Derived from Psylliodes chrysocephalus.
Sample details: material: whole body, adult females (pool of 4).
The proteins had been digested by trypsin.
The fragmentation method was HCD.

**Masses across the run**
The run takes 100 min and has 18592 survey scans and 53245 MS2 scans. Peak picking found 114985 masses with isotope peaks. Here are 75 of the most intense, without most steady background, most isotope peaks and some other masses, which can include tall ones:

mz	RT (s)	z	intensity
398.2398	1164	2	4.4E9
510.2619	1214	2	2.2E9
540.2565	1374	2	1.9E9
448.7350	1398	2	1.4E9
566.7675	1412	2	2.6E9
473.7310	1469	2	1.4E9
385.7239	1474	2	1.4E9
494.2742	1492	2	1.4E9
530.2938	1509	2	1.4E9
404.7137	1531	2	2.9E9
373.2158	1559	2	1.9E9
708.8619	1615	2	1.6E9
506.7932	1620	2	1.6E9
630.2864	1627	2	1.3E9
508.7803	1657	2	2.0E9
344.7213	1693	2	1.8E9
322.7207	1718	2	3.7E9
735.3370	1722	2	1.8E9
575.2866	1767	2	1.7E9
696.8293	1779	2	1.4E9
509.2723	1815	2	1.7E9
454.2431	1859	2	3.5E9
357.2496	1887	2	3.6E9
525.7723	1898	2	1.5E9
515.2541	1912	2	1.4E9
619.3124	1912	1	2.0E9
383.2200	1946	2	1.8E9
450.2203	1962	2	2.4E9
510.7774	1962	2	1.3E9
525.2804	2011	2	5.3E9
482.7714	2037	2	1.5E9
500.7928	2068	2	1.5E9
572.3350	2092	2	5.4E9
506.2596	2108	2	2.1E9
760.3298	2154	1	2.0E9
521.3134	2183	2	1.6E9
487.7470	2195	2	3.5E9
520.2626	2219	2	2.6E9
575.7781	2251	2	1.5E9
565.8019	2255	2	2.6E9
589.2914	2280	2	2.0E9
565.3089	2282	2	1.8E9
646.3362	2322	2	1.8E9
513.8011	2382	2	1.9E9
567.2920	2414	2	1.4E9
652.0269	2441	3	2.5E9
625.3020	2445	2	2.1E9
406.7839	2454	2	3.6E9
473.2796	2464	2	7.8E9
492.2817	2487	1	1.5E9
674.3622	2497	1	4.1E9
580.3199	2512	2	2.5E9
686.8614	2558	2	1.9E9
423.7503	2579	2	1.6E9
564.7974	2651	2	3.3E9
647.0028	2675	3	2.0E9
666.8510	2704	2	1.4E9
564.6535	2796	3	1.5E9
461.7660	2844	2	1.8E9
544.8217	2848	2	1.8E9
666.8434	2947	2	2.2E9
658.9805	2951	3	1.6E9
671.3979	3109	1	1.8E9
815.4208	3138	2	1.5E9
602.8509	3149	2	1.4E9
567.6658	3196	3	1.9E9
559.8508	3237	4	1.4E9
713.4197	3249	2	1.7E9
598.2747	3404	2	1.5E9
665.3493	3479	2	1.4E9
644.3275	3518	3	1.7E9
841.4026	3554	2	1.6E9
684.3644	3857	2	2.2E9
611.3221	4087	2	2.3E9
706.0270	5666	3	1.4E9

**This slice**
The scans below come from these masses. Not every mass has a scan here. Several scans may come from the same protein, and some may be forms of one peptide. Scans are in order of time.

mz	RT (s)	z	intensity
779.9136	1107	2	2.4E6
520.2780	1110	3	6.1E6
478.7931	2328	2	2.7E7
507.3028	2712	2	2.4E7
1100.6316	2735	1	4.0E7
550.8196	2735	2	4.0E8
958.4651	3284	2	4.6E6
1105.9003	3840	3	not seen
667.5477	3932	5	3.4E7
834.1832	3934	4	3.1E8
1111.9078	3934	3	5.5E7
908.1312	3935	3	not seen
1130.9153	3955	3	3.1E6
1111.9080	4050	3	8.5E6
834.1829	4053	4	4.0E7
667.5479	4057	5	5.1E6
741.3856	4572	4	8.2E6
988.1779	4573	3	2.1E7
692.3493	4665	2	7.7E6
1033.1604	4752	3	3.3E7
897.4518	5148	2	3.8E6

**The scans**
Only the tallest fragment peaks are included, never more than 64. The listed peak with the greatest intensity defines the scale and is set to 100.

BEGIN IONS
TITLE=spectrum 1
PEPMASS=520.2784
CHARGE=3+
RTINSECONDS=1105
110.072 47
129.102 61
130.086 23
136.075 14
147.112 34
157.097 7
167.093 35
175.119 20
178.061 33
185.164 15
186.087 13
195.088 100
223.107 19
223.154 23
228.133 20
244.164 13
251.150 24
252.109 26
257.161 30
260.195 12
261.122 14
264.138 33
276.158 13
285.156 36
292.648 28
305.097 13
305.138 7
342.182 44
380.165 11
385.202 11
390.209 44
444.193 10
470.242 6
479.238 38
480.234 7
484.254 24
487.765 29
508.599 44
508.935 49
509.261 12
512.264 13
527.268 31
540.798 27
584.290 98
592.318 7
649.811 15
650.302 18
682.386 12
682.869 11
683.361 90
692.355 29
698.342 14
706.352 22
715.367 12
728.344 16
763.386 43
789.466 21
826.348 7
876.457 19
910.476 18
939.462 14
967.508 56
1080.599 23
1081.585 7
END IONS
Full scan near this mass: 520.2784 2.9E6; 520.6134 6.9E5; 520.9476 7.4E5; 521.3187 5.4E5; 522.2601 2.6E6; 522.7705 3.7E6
Top candidate: GHGAGVIGGGIVGHGSAR
Confidence in the match: 99%
Ion assignments: 195.088 -> b2; 584.290 -> y6; 683.361 -> y7; 129.102 -> int. GV-CO; 967.508 -> y11; 110.072 -> imm H; 390.209 -> y4; 342.182 -> y7++; 763.386 -> b10; 479.238 -> b6; 285.156 -> int. GAGV; 167.093 -> a2; 264.138 -> y5++; 527.268 -> y5; 292.648 -> y6++; 540.798 -> y12++; 252.109 -> b3; 484.254 -> y11++; 1080.599 -> y12; 706.352 -> b9; 175.119 -> y1; 228.133 -> int. AGV; 876.457 -> b11; 910.476 -> y10; 186.087 -> int. GAG; 509.261 -> y5-H2O; 380.165 -> b5; 682.869 -> y16++; 305.138 -> b4-H2O; 592.318 -> b7; 157.097 -> int. GV

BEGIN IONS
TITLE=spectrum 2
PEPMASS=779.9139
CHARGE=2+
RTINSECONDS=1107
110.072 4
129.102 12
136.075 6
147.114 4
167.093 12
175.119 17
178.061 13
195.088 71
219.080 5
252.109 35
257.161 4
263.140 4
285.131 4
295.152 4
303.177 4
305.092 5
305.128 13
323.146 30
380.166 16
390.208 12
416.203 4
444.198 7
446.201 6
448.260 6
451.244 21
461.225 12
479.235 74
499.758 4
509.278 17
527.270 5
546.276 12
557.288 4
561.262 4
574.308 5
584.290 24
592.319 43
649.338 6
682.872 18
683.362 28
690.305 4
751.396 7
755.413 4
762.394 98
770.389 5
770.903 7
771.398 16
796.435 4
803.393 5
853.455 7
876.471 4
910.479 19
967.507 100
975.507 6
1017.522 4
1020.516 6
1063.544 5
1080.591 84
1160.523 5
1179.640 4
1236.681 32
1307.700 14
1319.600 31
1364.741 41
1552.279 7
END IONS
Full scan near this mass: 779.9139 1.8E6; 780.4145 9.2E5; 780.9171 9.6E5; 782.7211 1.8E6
Same neutral mass as scan 1, at another charge and at about the same time. Shared peaks include that scan's y4, y5, y6, y7, y10, y11, y12 and y16++.
Top candidate: GHGAGVIGGGIVGHGSAR
Confidence in the match: 99%
Ion assignments: 967.507 -> y11; 1080.591 -> y12; 479.235 -> b6; 195.088 -> b2; 592.319 -> b7; 1364.741 -> y16; 252.109 -> b3; 1236.681 -> y14; 323.146 -> b4; 683.362 -> y7; 584.290 -> y6; 451.244 -> a6; 910.479 -> y10; 682.872 -> y16++; 175.119 -> y1; 771.398 -> precursor-NH3++; 380.166 -> b5; 1307.700 -> y15; 461.225 -> b6-H2O; 167.093 -> a2; 390.208 -> y4; 751.396 -> y17++; 853.455 -> y9; 770.903 -> precursor-H2O++; 649.338 -> b8; 527.270 -> y5; 574.308 -> b7-H2O; 796.435 -> y8; 110.072 -> imm H; 1179.640 -> y13; 295.152 -> a4; 876.471 -> b11

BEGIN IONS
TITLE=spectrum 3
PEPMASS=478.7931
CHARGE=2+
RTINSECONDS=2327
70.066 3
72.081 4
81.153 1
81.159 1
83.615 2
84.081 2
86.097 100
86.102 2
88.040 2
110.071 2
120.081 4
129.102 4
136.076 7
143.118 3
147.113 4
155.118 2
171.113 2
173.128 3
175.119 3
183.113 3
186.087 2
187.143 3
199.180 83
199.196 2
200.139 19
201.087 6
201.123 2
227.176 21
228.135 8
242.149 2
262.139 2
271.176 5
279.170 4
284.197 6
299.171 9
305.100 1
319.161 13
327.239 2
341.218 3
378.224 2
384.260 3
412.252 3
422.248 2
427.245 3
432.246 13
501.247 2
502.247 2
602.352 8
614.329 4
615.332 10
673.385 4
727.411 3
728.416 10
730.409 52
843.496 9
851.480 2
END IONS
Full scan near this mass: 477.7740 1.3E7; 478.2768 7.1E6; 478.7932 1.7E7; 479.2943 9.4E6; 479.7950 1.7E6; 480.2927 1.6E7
Top candidate: LLGAGIIGDK
Confidence in the match: 99%
Ion assignments: 86.097 -> imm L/I; 199.180 -> a2; 730.409 -> y8; 227.176 -> b2; 319.161 -> y3; 432.246 -> y4; 299.171 -> int. LGAG; 843.496 -> y9; 602.352 -> y6; 284.197 -> b3; 147.113 -> y1; 673.385 -> y7; 129.102 -> y1-H2O; 384.260 -> a5; 412.252 -> b5; 143.118 -> int. LG-CO; 341.218 -> int. GIIG; 88.040 -> imm D; 422.248 -> y9++; 171.113 -> int. LG; 262.139 -> y2; 84.081 -> imm K-NH3; 242.149 -> int. LGA; 186.087 -> int. GAG

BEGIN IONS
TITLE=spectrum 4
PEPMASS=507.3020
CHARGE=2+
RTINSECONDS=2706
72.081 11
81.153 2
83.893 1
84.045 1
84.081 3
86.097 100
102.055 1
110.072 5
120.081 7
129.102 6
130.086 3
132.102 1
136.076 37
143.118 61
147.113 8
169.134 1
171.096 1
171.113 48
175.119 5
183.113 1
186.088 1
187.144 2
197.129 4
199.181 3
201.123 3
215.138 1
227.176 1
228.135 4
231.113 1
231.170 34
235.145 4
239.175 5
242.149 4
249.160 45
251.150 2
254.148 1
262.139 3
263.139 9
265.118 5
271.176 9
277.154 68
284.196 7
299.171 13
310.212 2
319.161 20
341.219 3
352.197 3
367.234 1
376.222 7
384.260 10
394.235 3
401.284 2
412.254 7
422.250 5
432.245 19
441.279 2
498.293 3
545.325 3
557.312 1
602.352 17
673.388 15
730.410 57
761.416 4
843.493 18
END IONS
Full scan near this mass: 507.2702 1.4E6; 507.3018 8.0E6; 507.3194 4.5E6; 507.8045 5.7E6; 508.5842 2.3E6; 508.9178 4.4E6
Against scan 3, the neutral mass is about 57.02 Da heavier. The peaks in common include that scan's y2, y3, y4, y6, y7, y8, y9 and y9++. Moved by the same mass: scan 3's b2 to 284.196 (b3 here), b3 to 341.219 (b4 here).
Top candidate: GLLGAGIIGDK
Confidence in the match: 99%
Ion assignments: 86.097 -> imm L/I; 143.118 -> a2; 730.410 -> y8; 171.113 -> b2; 319.161 -> y3; 432.245 -> y4; 843.493 -> y9; 602.352 -> y6; 673.388 -> y7; 299.171 -> int. LGAG; 384.260 -> a5; 147.113 -> y1; 412.254 -> b5; 284.196 -> b3; 129.102 -> y1-H2O; 422.250 -> y9++; 242.149 -> int. LGA; 130.086 -> y1-NH3; 545.325 -> y5; 498.293 -> precursor-H2O++; 262.139 -> y2; 199.181 -> int. LL-CO; 341.219 -> b4; 84.081 -> imm K-NH3; 186.088 -> int. GAG; 227.176 -> int. LL

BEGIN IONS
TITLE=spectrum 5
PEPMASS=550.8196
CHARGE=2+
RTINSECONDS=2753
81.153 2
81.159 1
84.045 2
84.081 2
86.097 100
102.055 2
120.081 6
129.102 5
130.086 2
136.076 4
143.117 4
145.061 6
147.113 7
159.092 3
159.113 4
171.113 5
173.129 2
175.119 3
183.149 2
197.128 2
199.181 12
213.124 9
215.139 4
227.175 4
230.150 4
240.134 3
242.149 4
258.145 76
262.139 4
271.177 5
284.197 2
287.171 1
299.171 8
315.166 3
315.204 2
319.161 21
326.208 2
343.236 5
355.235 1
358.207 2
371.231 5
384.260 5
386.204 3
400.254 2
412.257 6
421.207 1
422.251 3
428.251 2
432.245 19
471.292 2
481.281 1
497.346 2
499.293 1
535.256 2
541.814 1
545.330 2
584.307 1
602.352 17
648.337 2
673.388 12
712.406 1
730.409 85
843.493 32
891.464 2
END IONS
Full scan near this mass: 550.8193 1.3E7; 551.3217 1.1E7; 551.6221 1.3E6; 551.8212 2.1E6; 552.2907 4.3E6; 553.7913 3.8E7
Compared with scan 4, the neutral mass is about 87.04 Da heavier. Shared peaks include that scan's y3, y4, y5, y6, y7, y8, y9 and y9++. Shifted by that mass: scan 4's b2 to 258.145 (b3 here), b3 to 371.231 (b4 here), b4 to 428.251 (b5 here), b5 to 499.293 (b6 here).
Top candidate: SGLLGAGIIGDK
Confidence in the match: 99%
Ion assignments: 86.097 -> imm L/I; 730.409 -> y8; 258.145 -> b3; 843.493 -> y9; 319.161 -> y3; 432.245 -> y4; 602.352 -> y6; 673.388 -> y7; 199.181 -> int. LL-CO; 299.171 -> int. LGAG; 147.113 -> y1; 145.061 -> b2; 171.113 -> int. GL; 129.102 -> y1-H2O; 343.236 -> a4; 371.231 -> b4; 262.139 -> y2; 227.175 -> int. LL; 242.149 -> int. LGA; 230.150 -> a3; 143.117 -> int. GL-CO; 240.134 -> b3-H2O; 422.251 -> y9++; 545.330 -> y5; 400.254 -> a5; 84.081 -> imm K-NH3; 130.086 -> y1-NH3; 471.292 -> a6; 284.197 -> int. GLL; 428.251 -> b5; 499.293 -> b6; 481.281 -> b6-H2O; 541.814 -> precursor-H2O++; 355.235 -> int. LLGA; 712.406 -> y8-H2O

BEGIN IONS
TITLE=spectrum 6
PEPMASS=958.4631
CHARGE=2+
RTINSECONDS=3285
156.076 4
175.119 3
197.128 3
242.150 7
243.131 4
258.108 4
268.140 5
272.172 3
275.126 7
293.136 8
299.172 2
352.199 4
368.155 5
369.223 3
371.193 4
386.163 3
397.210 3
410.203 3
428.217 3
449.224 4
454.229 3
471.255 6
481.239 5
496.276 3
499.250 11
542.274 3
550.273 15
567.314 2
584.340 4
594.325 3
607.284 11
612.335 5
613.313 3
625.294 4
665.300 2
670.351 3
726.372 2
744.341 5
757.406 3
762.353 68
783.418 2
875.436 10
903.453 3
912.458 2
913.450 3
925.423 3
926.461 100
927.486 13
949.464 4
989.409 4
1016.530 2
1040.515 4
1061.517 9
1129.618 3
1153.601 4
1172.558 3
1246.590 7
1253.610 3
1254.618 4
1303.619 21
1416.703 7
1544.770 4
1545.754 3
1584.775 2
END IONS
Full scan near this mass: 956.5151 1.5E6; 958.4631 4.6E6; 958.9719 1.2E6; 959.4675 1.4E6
Top candidate: GALEGALGGQWIPDTGVHH as its M+1 isotope
Confidence in the match: 90%
Ion assignments: 762.353 -> y7; 1303.619 -> y12; 550.273 -> y5; 499.250 -> b6; 607.284 -> int. PDTGVH; 875.436 -> y8; 1061.517 -> y9; 293.136 -> y2; 275.126 -> y2-H2O; 1246.590 -> y11; 242.150 -> b3; 1416.703 -> y13; 471.255 -> a6; 612.335 -> b7; 481.239 -> b6-H2O; 744.341 -> y7-H2O; 1040.515 -> b11; 449.224 -> y4; 156.076 -> y1; 371.193 -> b4; 949.464 -> precursor-NH3++; 584.340 -> a7; 258.108 -> int. EGA; 1544.770 -> y15; 1153.601 -> b12; 243.131 -> int. LE; 410.203 -> b5-H2O; 594.325 -> b7-H2O; 1172.558 -> y10-NH3; 428.217 -> b5; 665.300 -> y6; 299.172 -> int. GALG; 726.372 -> b9

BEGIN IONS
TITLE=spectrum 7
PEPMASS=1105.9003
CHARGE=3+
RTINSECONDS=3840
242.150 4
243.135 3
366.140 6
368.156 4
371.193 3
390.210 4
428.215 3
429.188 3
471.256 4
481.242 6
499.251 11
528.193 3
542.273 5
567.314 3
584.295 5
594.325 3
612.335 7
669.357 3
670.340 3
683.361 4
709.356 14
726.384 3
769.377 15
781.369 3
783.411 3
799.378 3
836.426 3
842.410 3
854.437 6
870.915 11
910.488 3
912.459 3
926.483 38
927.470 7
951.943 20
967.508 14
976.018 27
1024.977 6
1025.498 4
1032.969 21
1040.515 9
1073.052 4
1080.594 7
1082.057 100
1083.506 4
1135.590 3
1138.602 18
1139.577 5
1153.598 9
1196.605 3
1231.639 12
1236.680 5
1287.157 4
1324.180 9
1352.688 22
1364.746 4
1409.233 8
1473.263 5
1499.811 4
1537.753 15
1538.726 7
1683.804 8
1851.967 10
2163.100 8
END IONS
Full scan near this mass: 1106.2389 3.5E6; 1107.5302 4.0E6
Compared with scan 1, this peptide measures about 1756.87 Da heavier. Shared peaks include scan 1's y4, y6, y7, y10, y11 and y12.
Top candidate: GALEGALGGQWIPDVPVD(-h2o)GHGAGVIGGGIVGHGSAR
Confidence in the match: 85%
Could also be: something unlisted (confidence 15%)
Ion assignments: 1082.057 -> y24++; 926.483 -> y21++; 976.018 -> y22++; 1352.688 -> y29++; 1138.602 -> y25++; 967.508 -> y11; 1231.639 -> y26++; 499.251 -> b6; 1851.967 -> y21; 1324.180 -> y28++; 1153.598 -> b12; 1040.515 -> b11; 2163.100 -> y24; 1409.233 -> y30++; 612.335 -> b7; 1080.594 -> y12; 481.242 -> b6-H2O; 854.437 -> b10; 1473.263 -> y32++; 584.295 -> y6; 1236.680 -> y14; 390.210 -> y4; 1364.746 -> y16; 1073.052 -> y24-H2O++; 471.256 -> a6; 683.361 -> y7; 242.150 -> b3; 1287.157 -> y27-NH3++; 371.193 -> b4; 726.384 -> b9; 669.357 -> b8; 836.426 -> b10-H2O; 429.188 -> int. GGQW; 594.325 -> b7-H2O; 1135.590 -> b12-H2O; 910.488 -> y10; 428.215 -> b5; 243.135 -> int. LE

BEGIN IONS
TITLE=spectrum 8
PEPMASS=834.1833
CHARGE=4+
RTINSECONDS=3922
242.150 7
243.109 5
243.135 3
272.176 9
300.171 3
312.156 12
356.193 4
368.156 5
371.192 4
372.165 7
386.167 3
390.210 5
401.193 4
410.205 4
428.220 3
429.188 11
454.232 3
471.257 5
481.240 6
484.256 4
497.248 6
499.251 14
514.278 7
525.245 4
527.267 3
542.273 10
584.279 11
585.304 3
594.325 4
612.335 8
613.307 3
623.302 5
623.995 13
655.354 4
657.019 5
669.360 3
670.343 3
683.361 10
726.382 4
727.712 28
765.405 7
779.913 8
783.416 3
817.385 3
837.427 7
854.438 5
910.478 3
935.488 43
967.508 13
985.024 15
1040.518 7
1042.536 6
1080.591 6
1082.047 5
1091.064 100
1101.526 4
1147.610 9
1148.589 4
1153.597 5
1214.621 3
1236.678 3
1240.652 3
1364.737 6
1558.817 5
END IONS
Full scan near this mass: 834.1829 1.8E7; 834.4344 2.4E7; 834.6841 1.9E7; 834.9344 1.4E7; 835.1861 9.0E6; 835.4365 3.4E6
Against scan 7, the neutral mass is about 18.03 Da heavier. Recurring here: scan 7's b12, y4, y7, y10, y11, y12, y14 and y16. Moved by the same mass, divided by the ion's charge: that scan's y21++ to 935.488, y22++ to 985.024, y24++ to 1091.064, y25++ to 1147.610, y26++ to 1240.652.
Top candidate: GALEGALGGQWIPDVPVDGHGAGVIGGGIVGHGSAR
Confidence in the match: 99%
Ion assignments: 1091.064 -> y24++; 935.488 -> y21++; 727.712 -> y24+++; 985.024 -> y22++; 499.251 -> b6; 967.508 -> y11; 623.995 -> y21+++; 312.156 -> int. PDV; 429.188 -> int. GGQW; 683.361 -> y7; 272.176 -> int. WI-CO; 1147.610 -> y25++; 612.335 -> b7; 779.913 -> y18++; 1040.518 -> b11; 837.427 -> y19++; 372.165 -> int. GQW; 242.150 -> b3; 765.405 -> y25+++; 1080.591 -> y12; 481.240 -> b6-H2O; 1042.536 -> y23++; 1364.737 -> y16; 471.257 -> a6; 1082.047 -> y24-H2O++; 623.302 -> int. PDVPVD; 854.438 -> b10; 243.109 -> int. GGQ; 1558.817 -> y18; 1153.597 -> b12; 390.210 -> y4; 657.019 -> y22+++; 594.325 -> b7-H2O; 484.256 -> y11++; 371.192 -> b4; 726.382 -> b9; 356.193 -> int. LGGQ; 410.205 -> b5-H2O; 669.360 -> b8; 527.267 -> y5; 1240.652 -> y26++; 300.171 -> int. WI; 910.478 -> y10; 243.135 -> int. LE; 1236.678 -> y14

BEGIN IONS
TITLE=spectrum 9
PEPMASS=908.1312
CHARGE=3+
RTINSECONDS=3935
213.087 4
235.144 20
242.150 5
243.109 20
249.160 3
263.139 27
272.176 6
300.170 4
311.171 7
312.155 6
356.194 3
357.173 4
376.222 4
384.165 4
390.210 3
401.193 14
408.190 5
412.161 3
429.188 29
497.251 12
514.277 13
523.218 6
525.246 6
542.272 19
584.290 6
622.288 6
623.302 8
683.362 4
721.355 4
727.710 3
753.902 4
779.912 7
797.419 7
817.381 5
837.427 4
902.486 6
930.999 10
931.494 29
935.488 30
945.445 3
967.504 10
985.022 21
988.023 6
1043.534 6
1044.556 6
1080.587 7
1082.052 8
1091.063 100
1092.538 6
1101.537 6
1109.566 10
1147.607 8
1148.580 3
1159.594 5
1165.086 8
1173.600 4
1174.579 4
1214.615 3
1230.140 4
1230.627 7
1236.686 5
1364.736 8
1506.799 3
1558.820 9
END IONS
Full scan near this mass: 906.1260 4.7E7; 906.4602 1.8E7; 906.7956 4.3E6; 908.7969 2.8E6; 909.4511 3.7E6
Against scan 8, this peptide measures about 611.33 Da lighter. Recurring here: scan 8's y16, y18, y18++, y19++, y21++, y22++, y24++ and y25++. Moved by the same mass: scan 8's b10 to 243.109 (b3 here), b11 to 429.188 (b4 here), b12 to 542.272 (b5 here).
Top candidate: GGQWIPDVPVDGHGAGVIGGGIVGHGSAR
Confidence in the match: 99%
Ion assignments: 1091.063 -> y24++; 935.488 -> y21++; 429.188 -> b4; 985.022 -> y22++; 243.109 -> b3; 542.272 -> b5; 401.193 -> a4; 514.277 -> a5; 967.504 -> y11; 1558.820 -> y18; 1364.736 -> y16; 623.302 -> int. PDVPVD; 1082.052 -> y24-H2O++; 1147.607 -> y25++; 779.912 -> y18++; 1080.587 -> y12; 525.246 -> b5-NH3; 272.176 -> int. WI-CO; 584.290 -> y6; 312.155 -> int. PDV; 1236.686 -> y14; 300.170 -> int. WI; 837.427 -> y19++; 683.362 -> y7; 213.087 -> int. PD; 390.210 -> y4; 412.161 -> b4-NH3

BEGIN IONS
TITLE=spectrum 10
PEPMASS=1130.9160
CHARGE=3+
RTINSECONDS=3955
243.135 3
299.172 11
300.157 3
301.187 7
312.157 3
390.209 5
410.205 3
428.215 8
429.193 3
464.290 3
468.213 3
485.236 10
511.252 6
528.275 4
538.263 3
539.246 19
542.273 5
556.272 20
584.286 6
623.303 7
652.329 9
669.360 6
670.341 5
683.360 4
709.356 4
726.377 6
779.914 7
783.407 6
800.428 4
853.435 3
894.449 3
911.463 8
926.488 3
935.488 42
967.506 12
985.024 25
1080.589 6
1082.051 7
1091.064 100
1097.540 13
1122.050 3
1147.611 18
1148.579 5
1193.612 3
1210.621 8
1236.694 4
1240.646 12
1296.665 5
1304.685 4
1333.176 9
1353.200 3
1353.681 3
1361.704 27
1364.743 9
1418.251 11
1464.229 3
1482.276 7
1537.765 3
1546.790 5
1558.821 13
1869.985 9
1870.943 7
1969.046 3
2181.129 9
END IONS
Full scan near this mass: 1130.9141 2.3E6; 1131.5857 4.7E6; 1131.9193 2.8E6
Top candidate: (cam)-GALEGALGGQWIPDVPVDGHGAGVIGGGIVGHGSAR
Confidence in the match: 35%
Could also be: something unlisted (confidence 65%)
Ion assignments: 1091.064 -> y24++; 935.488 -> y21++; 1361.704 -> y29++; 985.024 -> y22++; 556.272 -> b6; 1147.611 -> y25++; 1558.821 -> y18; 1097.540 -> b11; 1240.646 -> y26++; 967.506 -> y11; 1418.251 -> y30++; 299.172 -> b3; 485.236 -> b5; 2181.129 -> y24; 1869.985 -> y21; 1333.176 -> y28++; 1364.743 -> y16; 911.463 -> b10; 428.215 -> b4; 1210.621 -> b12; 779.914 -> y18++; 1482.276 -> y32++; 1082.051 -> y24-H2O++; 623.303 -> int. PDVPVD; 1080.589 -> y12; 584.286 -> y6; 783.407 -> b9; 669.360 -> b7; 726.377 -> b8; 390.209 -> y4; 1546.790 -> y33++; 528.275 -> a6; 1236.694 -> y14; 683.360 -> y7; 1304.685 -> y27++; 1353.200 -> y29-NH3++; 312.157 -> int. PDV; 894.449 -> b10-NH3; 1969.046 -> y22; 300.157 -> int. LEG; 926.488 -> y21-H2O++; 538.263 -> b6-H2O; 1193.612 -> b12-NH3; 410.205 -> b4-H2O; 243.135 -> int. LE; 1537.765 -> y33-H2O++

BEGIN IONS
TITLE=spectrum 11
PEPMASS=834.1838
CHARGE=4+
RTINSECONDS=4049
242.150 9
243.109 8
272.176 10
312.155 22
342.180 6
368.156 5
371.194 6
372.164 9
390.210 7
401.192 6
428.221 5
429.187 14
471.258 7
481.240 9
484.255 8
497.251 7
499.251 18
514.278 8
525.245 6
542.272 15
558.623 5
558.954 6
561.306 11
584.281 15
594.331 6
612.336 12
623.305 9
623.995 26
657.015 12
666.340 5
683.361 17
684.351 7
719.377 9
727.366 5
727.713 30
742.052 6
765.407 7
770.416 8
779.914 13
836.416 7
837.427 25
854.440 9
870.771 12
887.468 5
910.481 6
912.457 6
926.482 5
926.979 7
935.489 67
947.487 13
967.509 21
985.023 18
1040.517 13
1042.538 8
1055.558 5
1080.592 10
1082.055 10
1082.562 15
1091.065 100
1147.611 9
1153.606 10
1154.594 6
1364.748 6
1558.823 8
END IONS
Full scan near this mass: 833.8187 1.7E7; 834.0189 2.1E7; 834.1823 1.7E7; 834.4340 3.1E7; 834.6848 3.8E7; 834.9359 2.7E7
Same precursor as scan 8, but 2 min later. The peaks in common include that scan's y21+++, y22++, y22+++, y23++, y24++, y24+++, y25++ and y25+++.
Top candidate: GALEGALGGQWIPDVPVDGHGAGVIGGGIVGHGSAR
Confidence in the match: 99%
Ion assignments: 1091.065 -> y24++; 935.489 -> y21++; 727.713 -> y24+++; 623.995 -> y21+++; 837.427 -> y19++; 312.155 -> int. PDV; 967.509 -> y11; 499.251 -> b6; 985.023 -> y22++; 683.361 -> y7; 1082.562 -> y24-NH3++; 429.187 -> int. GGQW; 779.914 -> y18++; 1040.517 -> b11; 612.336 -> b7; 657.015 -> y22+++; 1082.055 -> y24-H2O++; 1080.592 -> y12; 1153.606 -> b12; 854.440 -> b10; 481.240 -> b6-H2O; 623.305 -> int. PDVPVD; 1147.611 -> y25++; 242.150 -> b3; 372.164 -> int. GQW; 1558.823 -> y18; 1042.538 -> y23++; 243.109 -> int. GGQ; 484.255 -> y11++; 765.407 -> y25+++; 390.210 -> y4; 471.258 -> a6; 926.979 -> y21-NH3++; 371.194 -> b4; 558.954 -> y19+++ M+1; 342.180 -> y7++; 910.481 -> y10; 594.331 -> b7-H2O; 1364.748 -> y16; 926.482 -> y21-H2O++; 558.623 -> y19+++; 666.340 -> y7-NH3

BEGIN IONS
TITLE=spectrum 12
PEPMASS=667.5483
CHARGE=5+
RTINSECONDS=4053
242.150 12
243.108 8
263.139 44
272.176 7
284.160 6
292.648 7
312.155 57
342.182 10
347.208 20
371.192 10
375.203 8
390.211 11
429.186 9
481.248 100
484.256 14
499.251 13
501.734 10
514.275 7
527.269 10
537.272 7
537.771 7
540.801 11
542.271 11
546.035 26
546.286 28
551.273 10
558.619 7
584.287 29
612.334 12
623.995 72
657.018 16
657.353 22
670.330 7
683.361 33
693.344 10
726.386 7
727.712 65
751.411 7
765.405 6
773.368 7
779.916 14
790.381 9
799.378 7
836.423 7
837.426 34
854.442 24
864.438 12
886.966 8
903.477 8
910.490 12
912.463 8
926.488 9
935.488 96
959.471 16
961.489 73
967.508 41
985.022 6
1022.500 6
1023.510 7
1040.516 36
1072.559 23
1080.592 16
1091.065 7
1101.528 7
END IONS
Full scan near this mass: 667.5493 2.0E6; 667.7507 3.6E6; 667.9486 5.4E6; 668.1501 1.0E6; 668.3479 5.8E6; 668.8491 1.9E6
Same neutral mass as scan 11, at another charge and at about the same time. Recurring here: scan 11's y19+++, y21++, y21+++, y22++, y22+++, y24++, y24+++ and y25+++.
Top candidate: GALEGALGGQWIPDVPVDGHGAGVIGGGIVGHGSAR
Confidence in the match: 99%
Ion assignments: 481.248 -> b6-H2O; 935.488 -> y21++; 623.995 -> y21+++; 727.712 -> y24+++; 312.155 -> int. PDV; 967.508 -> y11; 1040.516 -> b11; 837.426 -> y19++; 683.361 -> y7; 584.287 -> y6; 854.442 -> b10; 657.353 -> y22+++ M+1; 657.018 -> y22+++; 1080.592 -> y12; 779.916 -> y18++; 484.256 -> y11++; 499.251 -> b6; 242.150 -> b3; 612.334 -> b7; 910.490 -> y10; 390.211 -> y4; 540.801 -> y12++; 527.269 -> y5; 342.182 -> y7++; 371.192 -> b4; 429.186 -> int. GGQW; 926.488 -> y21-H2O++; 886.966 -> y20++; 243.108 -> int. GGQ; 1091.065 -> y24++; 751.411 -> y17++; 836.423 -> b10-H2O; 292.648 -> y6++; 726.386 -> b9; 1023.510 -> b11-H2O M+1; 558.619 -> y19+++; 1022.500 -> b11-H2O; 765.405 -> y25+++; 985.022 -> y22++

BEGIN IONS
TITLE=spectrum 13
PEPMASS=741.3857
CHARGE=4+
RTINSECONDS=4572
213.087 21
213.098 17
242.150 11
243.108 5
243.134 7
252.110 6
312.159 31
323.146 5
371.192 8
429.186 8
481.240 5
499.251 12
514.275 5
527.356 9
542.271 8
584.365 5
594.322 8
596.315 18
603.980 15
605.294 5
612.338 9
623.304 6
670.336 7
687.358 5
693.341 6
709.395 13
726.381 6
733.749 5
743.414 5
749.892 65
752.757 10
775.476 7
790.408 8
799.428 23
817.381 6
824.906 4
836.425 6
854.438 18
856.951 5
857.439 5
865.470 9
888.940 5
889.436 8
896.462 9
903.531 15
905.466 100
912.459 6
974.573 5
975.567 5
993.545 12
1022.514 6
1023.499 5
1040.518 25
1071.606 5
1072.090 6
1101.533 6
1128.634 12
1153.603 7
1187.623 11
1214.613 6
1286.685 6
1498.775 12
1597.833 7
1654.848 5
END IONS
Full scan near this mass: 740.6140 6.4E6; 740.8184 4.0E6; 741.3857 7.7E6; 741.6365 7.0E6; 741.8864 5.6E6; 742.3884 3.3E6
Relative to scan 8, this peptide measures about 371.19 Da lighter. Recurring here: that scan's b3, b4, b6, b7, b9, b10, b11 and b12. Shifted by that mass, divided by the ion's charge: scan 8's y11 to 596.315 (y7 here), y12 to 709.395 (y8 here), y16 to 993.545 (y12 here), y18 to 1187.623 (y14 here), y18++ to 594.322 (y14++ here).
Top candidate: GALEGALGGQWIPDVPVDGHGAGVIGGGIVGH
Confidence in the match: 99%
Ion assignments: 905.466 -> y20++; 749.892 -> y17++; 1040.518 -> b11; 799.428 -> y18++; 213.087 -> int. PD; 854.438 -> b10; 596.315 -> y7; 213.098 -> y2; 603.980 -> y20+++; 709.395 -> y8; 1498.775 -> y17; 993.545 -> y12; 499.251 -> b6; 1187.623 -> y14; 242.150 -> b3; 612.338 -> b7; 896.462 -> y20-H2O++; 371.192 -> b4; 429.186 -> int. GGQW; 594.322 -> y14++; 1597.833 -> y18; 1153.603 -> b12; 243.134 -> int. LE; 836.425 -> b10-H2O; 1022.514 -> b11-H2O; 726.381 -> b9; 252.110 -> int. GHG; 623.304 -> int. PDVPVD; 1023.499 -> b11-NH3; 323.146 -> int. GHGA; 481.240 -> b6-H2O; 243.108 -> int. GGQ

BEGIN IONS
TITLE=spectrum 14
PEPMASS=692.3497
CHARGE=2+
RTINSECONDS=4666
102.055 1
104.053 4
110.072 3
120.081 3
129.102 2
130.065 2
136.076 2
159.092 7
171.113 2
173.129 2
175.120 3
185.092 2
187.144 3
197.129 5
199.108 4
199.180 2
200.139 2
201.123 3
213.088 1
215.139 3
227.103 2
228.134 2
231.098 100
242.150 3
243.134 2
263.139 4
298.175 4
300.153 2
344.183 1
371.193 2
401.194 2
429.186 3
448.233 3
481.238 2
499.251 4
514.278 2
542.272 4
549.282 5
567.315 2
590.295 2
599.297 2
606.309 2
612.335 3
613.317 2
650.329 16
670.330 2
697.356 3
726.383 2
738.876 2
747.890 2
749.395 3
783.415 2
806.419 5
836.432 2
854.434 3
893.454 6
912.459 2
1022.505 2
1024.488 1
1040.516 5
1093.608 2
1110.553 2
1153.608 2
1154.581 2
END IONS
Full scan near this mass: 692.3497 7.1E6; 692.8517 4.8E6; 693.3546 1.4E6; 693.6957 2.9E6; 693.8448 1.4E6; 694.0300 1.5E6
Top candidate: GALEGALGGQWIPD
Confidence in the match: 50%
Could also be: GAIEGALGGQWIPD (confidence 50%)
Leucine and isoleucine cannot be told apart here.
Ion assignments for the leading candidate: 231.098 -> y2; 159.092 -> imm W; 1040.516 -> b11; 499.251 -> b6; 215.139 -> int. LE-CO; 854.434 -> b10; 612.335 -> b7; 242.150 -> b3; 429.186 -> int. GGQW; 726.383 -> b9; 1153.608 -> b12; 371.193 -> b4; 243.134 -> int. LE; 228.134 -> int. LGG; 171.113 -> int. LG; 1022.505 -> b11-H2O; 481.238 -> b6-H2O; 836.432 -> b10-H2O; 300.153 -> int. LEG; 213.088 -> y2-H2O; 344.183 -> y3; 102.055 -> imm E

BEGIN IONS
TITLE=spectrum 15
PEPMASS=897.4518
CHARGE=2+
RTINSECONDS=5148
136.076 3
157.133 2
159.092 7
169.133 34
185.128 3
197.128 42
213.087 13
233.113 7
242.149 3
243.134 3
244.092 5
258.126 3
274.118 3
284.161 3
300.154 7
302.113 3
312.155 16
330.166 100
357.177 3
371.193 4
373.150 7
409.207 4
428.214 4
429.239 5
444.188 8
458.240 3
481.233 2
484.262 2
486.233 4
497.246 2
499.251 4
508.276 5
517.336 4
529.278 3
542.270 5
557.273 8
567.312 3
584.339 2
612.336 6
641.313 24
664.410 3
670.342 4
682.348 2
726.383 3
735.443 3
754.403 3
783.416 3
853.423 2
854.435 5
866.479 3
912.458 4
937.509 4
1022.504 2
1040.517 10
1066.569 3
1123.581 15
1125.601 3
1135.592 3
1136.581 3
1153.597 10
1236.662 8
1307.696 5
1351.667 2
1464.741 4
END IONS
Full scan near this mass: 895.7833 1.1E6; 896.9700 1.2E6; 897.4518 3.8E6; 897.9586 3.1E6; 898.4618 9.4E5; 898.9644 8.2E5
Against scan 13, the neutral mass is about 1168.62 Da lighter. Shared peaks include that scan's b3, b4, b6, b7, b9, b10, b11 and b12.
Top candidate: GALEGALGGQWIPDVPVD
Confidence in the match: 90%
Ion assignments: 330.166 -> y3; 197.128 -> int. VP; 169.133 -> int. VP-CO; 641.313 -> y6; 312.155 -> y3-H2O; 213.087 -> int. PD; 1040.517 -> b11; 1153.597 -> b12; 159.092 -> imm W; 300.154 -> int. LEG; 233.113 -> y2; 612.336 -> b7; 508.276 -> int. PDVPV; 854.435 -> b10; 429.239 -> y4; 499.251 -> b6; 371.193 -> b4; 1464.741 -> b15; 409.207 -> int. PDVP; 428.214 -> b5; 1125.601 -> a12; 1135.592 -> b12-H2O; 242.149 -> b3; 726.383 -> b9; 185.128 -> int. AL; 243.134 -> int. LE; 754.403 -> y7; 1136.581 -> b12-NH3; 1022.504 -> b11-H2O; 157.133 -> int. AL-CO; 584.339 -> a7

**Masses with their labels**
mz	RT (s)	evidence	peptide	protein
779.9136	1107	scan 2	GHGAGVIGGGIVGHGSAR	Uncharacterized protein (A0A9P0G8D1)
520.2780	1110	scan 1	GHGAGVIGGGIVGHGSAR	Uncharacterized protein (A0A9P0G8D1)
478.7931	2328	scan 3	LLGAGIIGDK	Uncharacterized protein (A0A9P0G8D1)
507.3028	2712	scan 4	GLLGAGIIGDK	Uncharacterized protein (A0A9P0G8D1)
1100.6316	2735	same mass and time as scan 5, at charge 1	SGLLGAGIIGDK	Uncharacterized protein (A0A9P0G8D1)
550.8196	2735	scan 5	SGLLGAGIIGDK	Uncharacterized protein (A0A9P0G8D1)
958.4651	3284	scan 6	GALEGALGGQWIPDTGVHH as its M+1 isotope	Uncharacterized protein (A0A9P0G8D1)
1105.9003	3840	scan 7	GALEGALGGQWIPDVPVD(-h2o)GHGAGVIGGGIVGHGSAR	Uncharacterized protein (A0A9P0G8D1)
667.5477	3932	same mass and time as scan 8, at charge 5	GALEGALGGQWIPDVPVDGHGAGVIGGGIVGHGSAR	Uncharacterized protein (A0A9P0G8D1)
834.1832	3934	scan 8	GALEGALGGQWIPDVPVDGHGAGVIGGGIVGHGSAR	Uncharacterized protein (A0A9P0G8D1)
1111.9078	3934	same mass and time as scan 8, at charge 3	GALEGALGGQWIPDVPVDGHGAGVIGGGIVGHGSAR	Uncharacterized protein (A0A9P0G8D1)
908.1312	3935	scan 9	GGQWIPDVPVDGHGAGVIGGGIVGHGSAR	Uncharacterized protein (A0A9P0G8D1)
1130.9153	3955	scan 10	(cam)-GALEGALGGQWIPDVPVDGHGAGVIGGGIVGHGSAR (only a guess)	Uncharacterized protein (A0A9P0G8D1), if the peptide is right
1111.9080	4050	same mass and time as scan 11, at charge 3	GALEGALGGQWIPDVPVDGHGAGVIGGGIVGHGSAR	Uncharacterized protein (A0A9P0G8D1)
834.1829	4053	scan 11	GALEGALGGQWIPDVPVDGHGAGVIGGGIVGHGSAR	Uncharacterized protein (A0A9P0G8D1)
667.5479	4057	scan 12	GALEGALGGQWIPDVPVDGHGAGVIGGGIVGHGSAR	Uncharacterized protein (A0A9P0G8D1)
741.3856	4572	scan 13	GALEGALGGQWIPDVPVDGHGAGVIGGGIVGH	Uncharacterized protein (A0A9P0G8D1)
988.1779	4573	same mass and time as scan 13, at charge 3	GALEGALGGQWIPDVPVDGHGAGVIGGGIVGH	Uncharacterized protein (A0A9P0G8D1)
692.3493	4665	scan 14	GALEGALGGQWIPD (I or L uncertain)	Uncharacterized protein (A0A9P0G8D1)
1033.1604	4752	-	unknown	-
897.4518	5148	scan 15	GALEGALGGQWIPDVPVD	Uncharacterized protein (A0A9P0G8D1)

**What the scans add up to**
- Scans 1, 2, 3, 4, 5, 6, 7, 8, 9, 11, 12, 13, 14 and 15: 10 peptides of Uncharacterized protein (PSYICH_LOCUS2887, A0A9P0G8D1). These scans cover residues 19-66 and 155-173 of its 173 residues. Scan 10 may belong here too.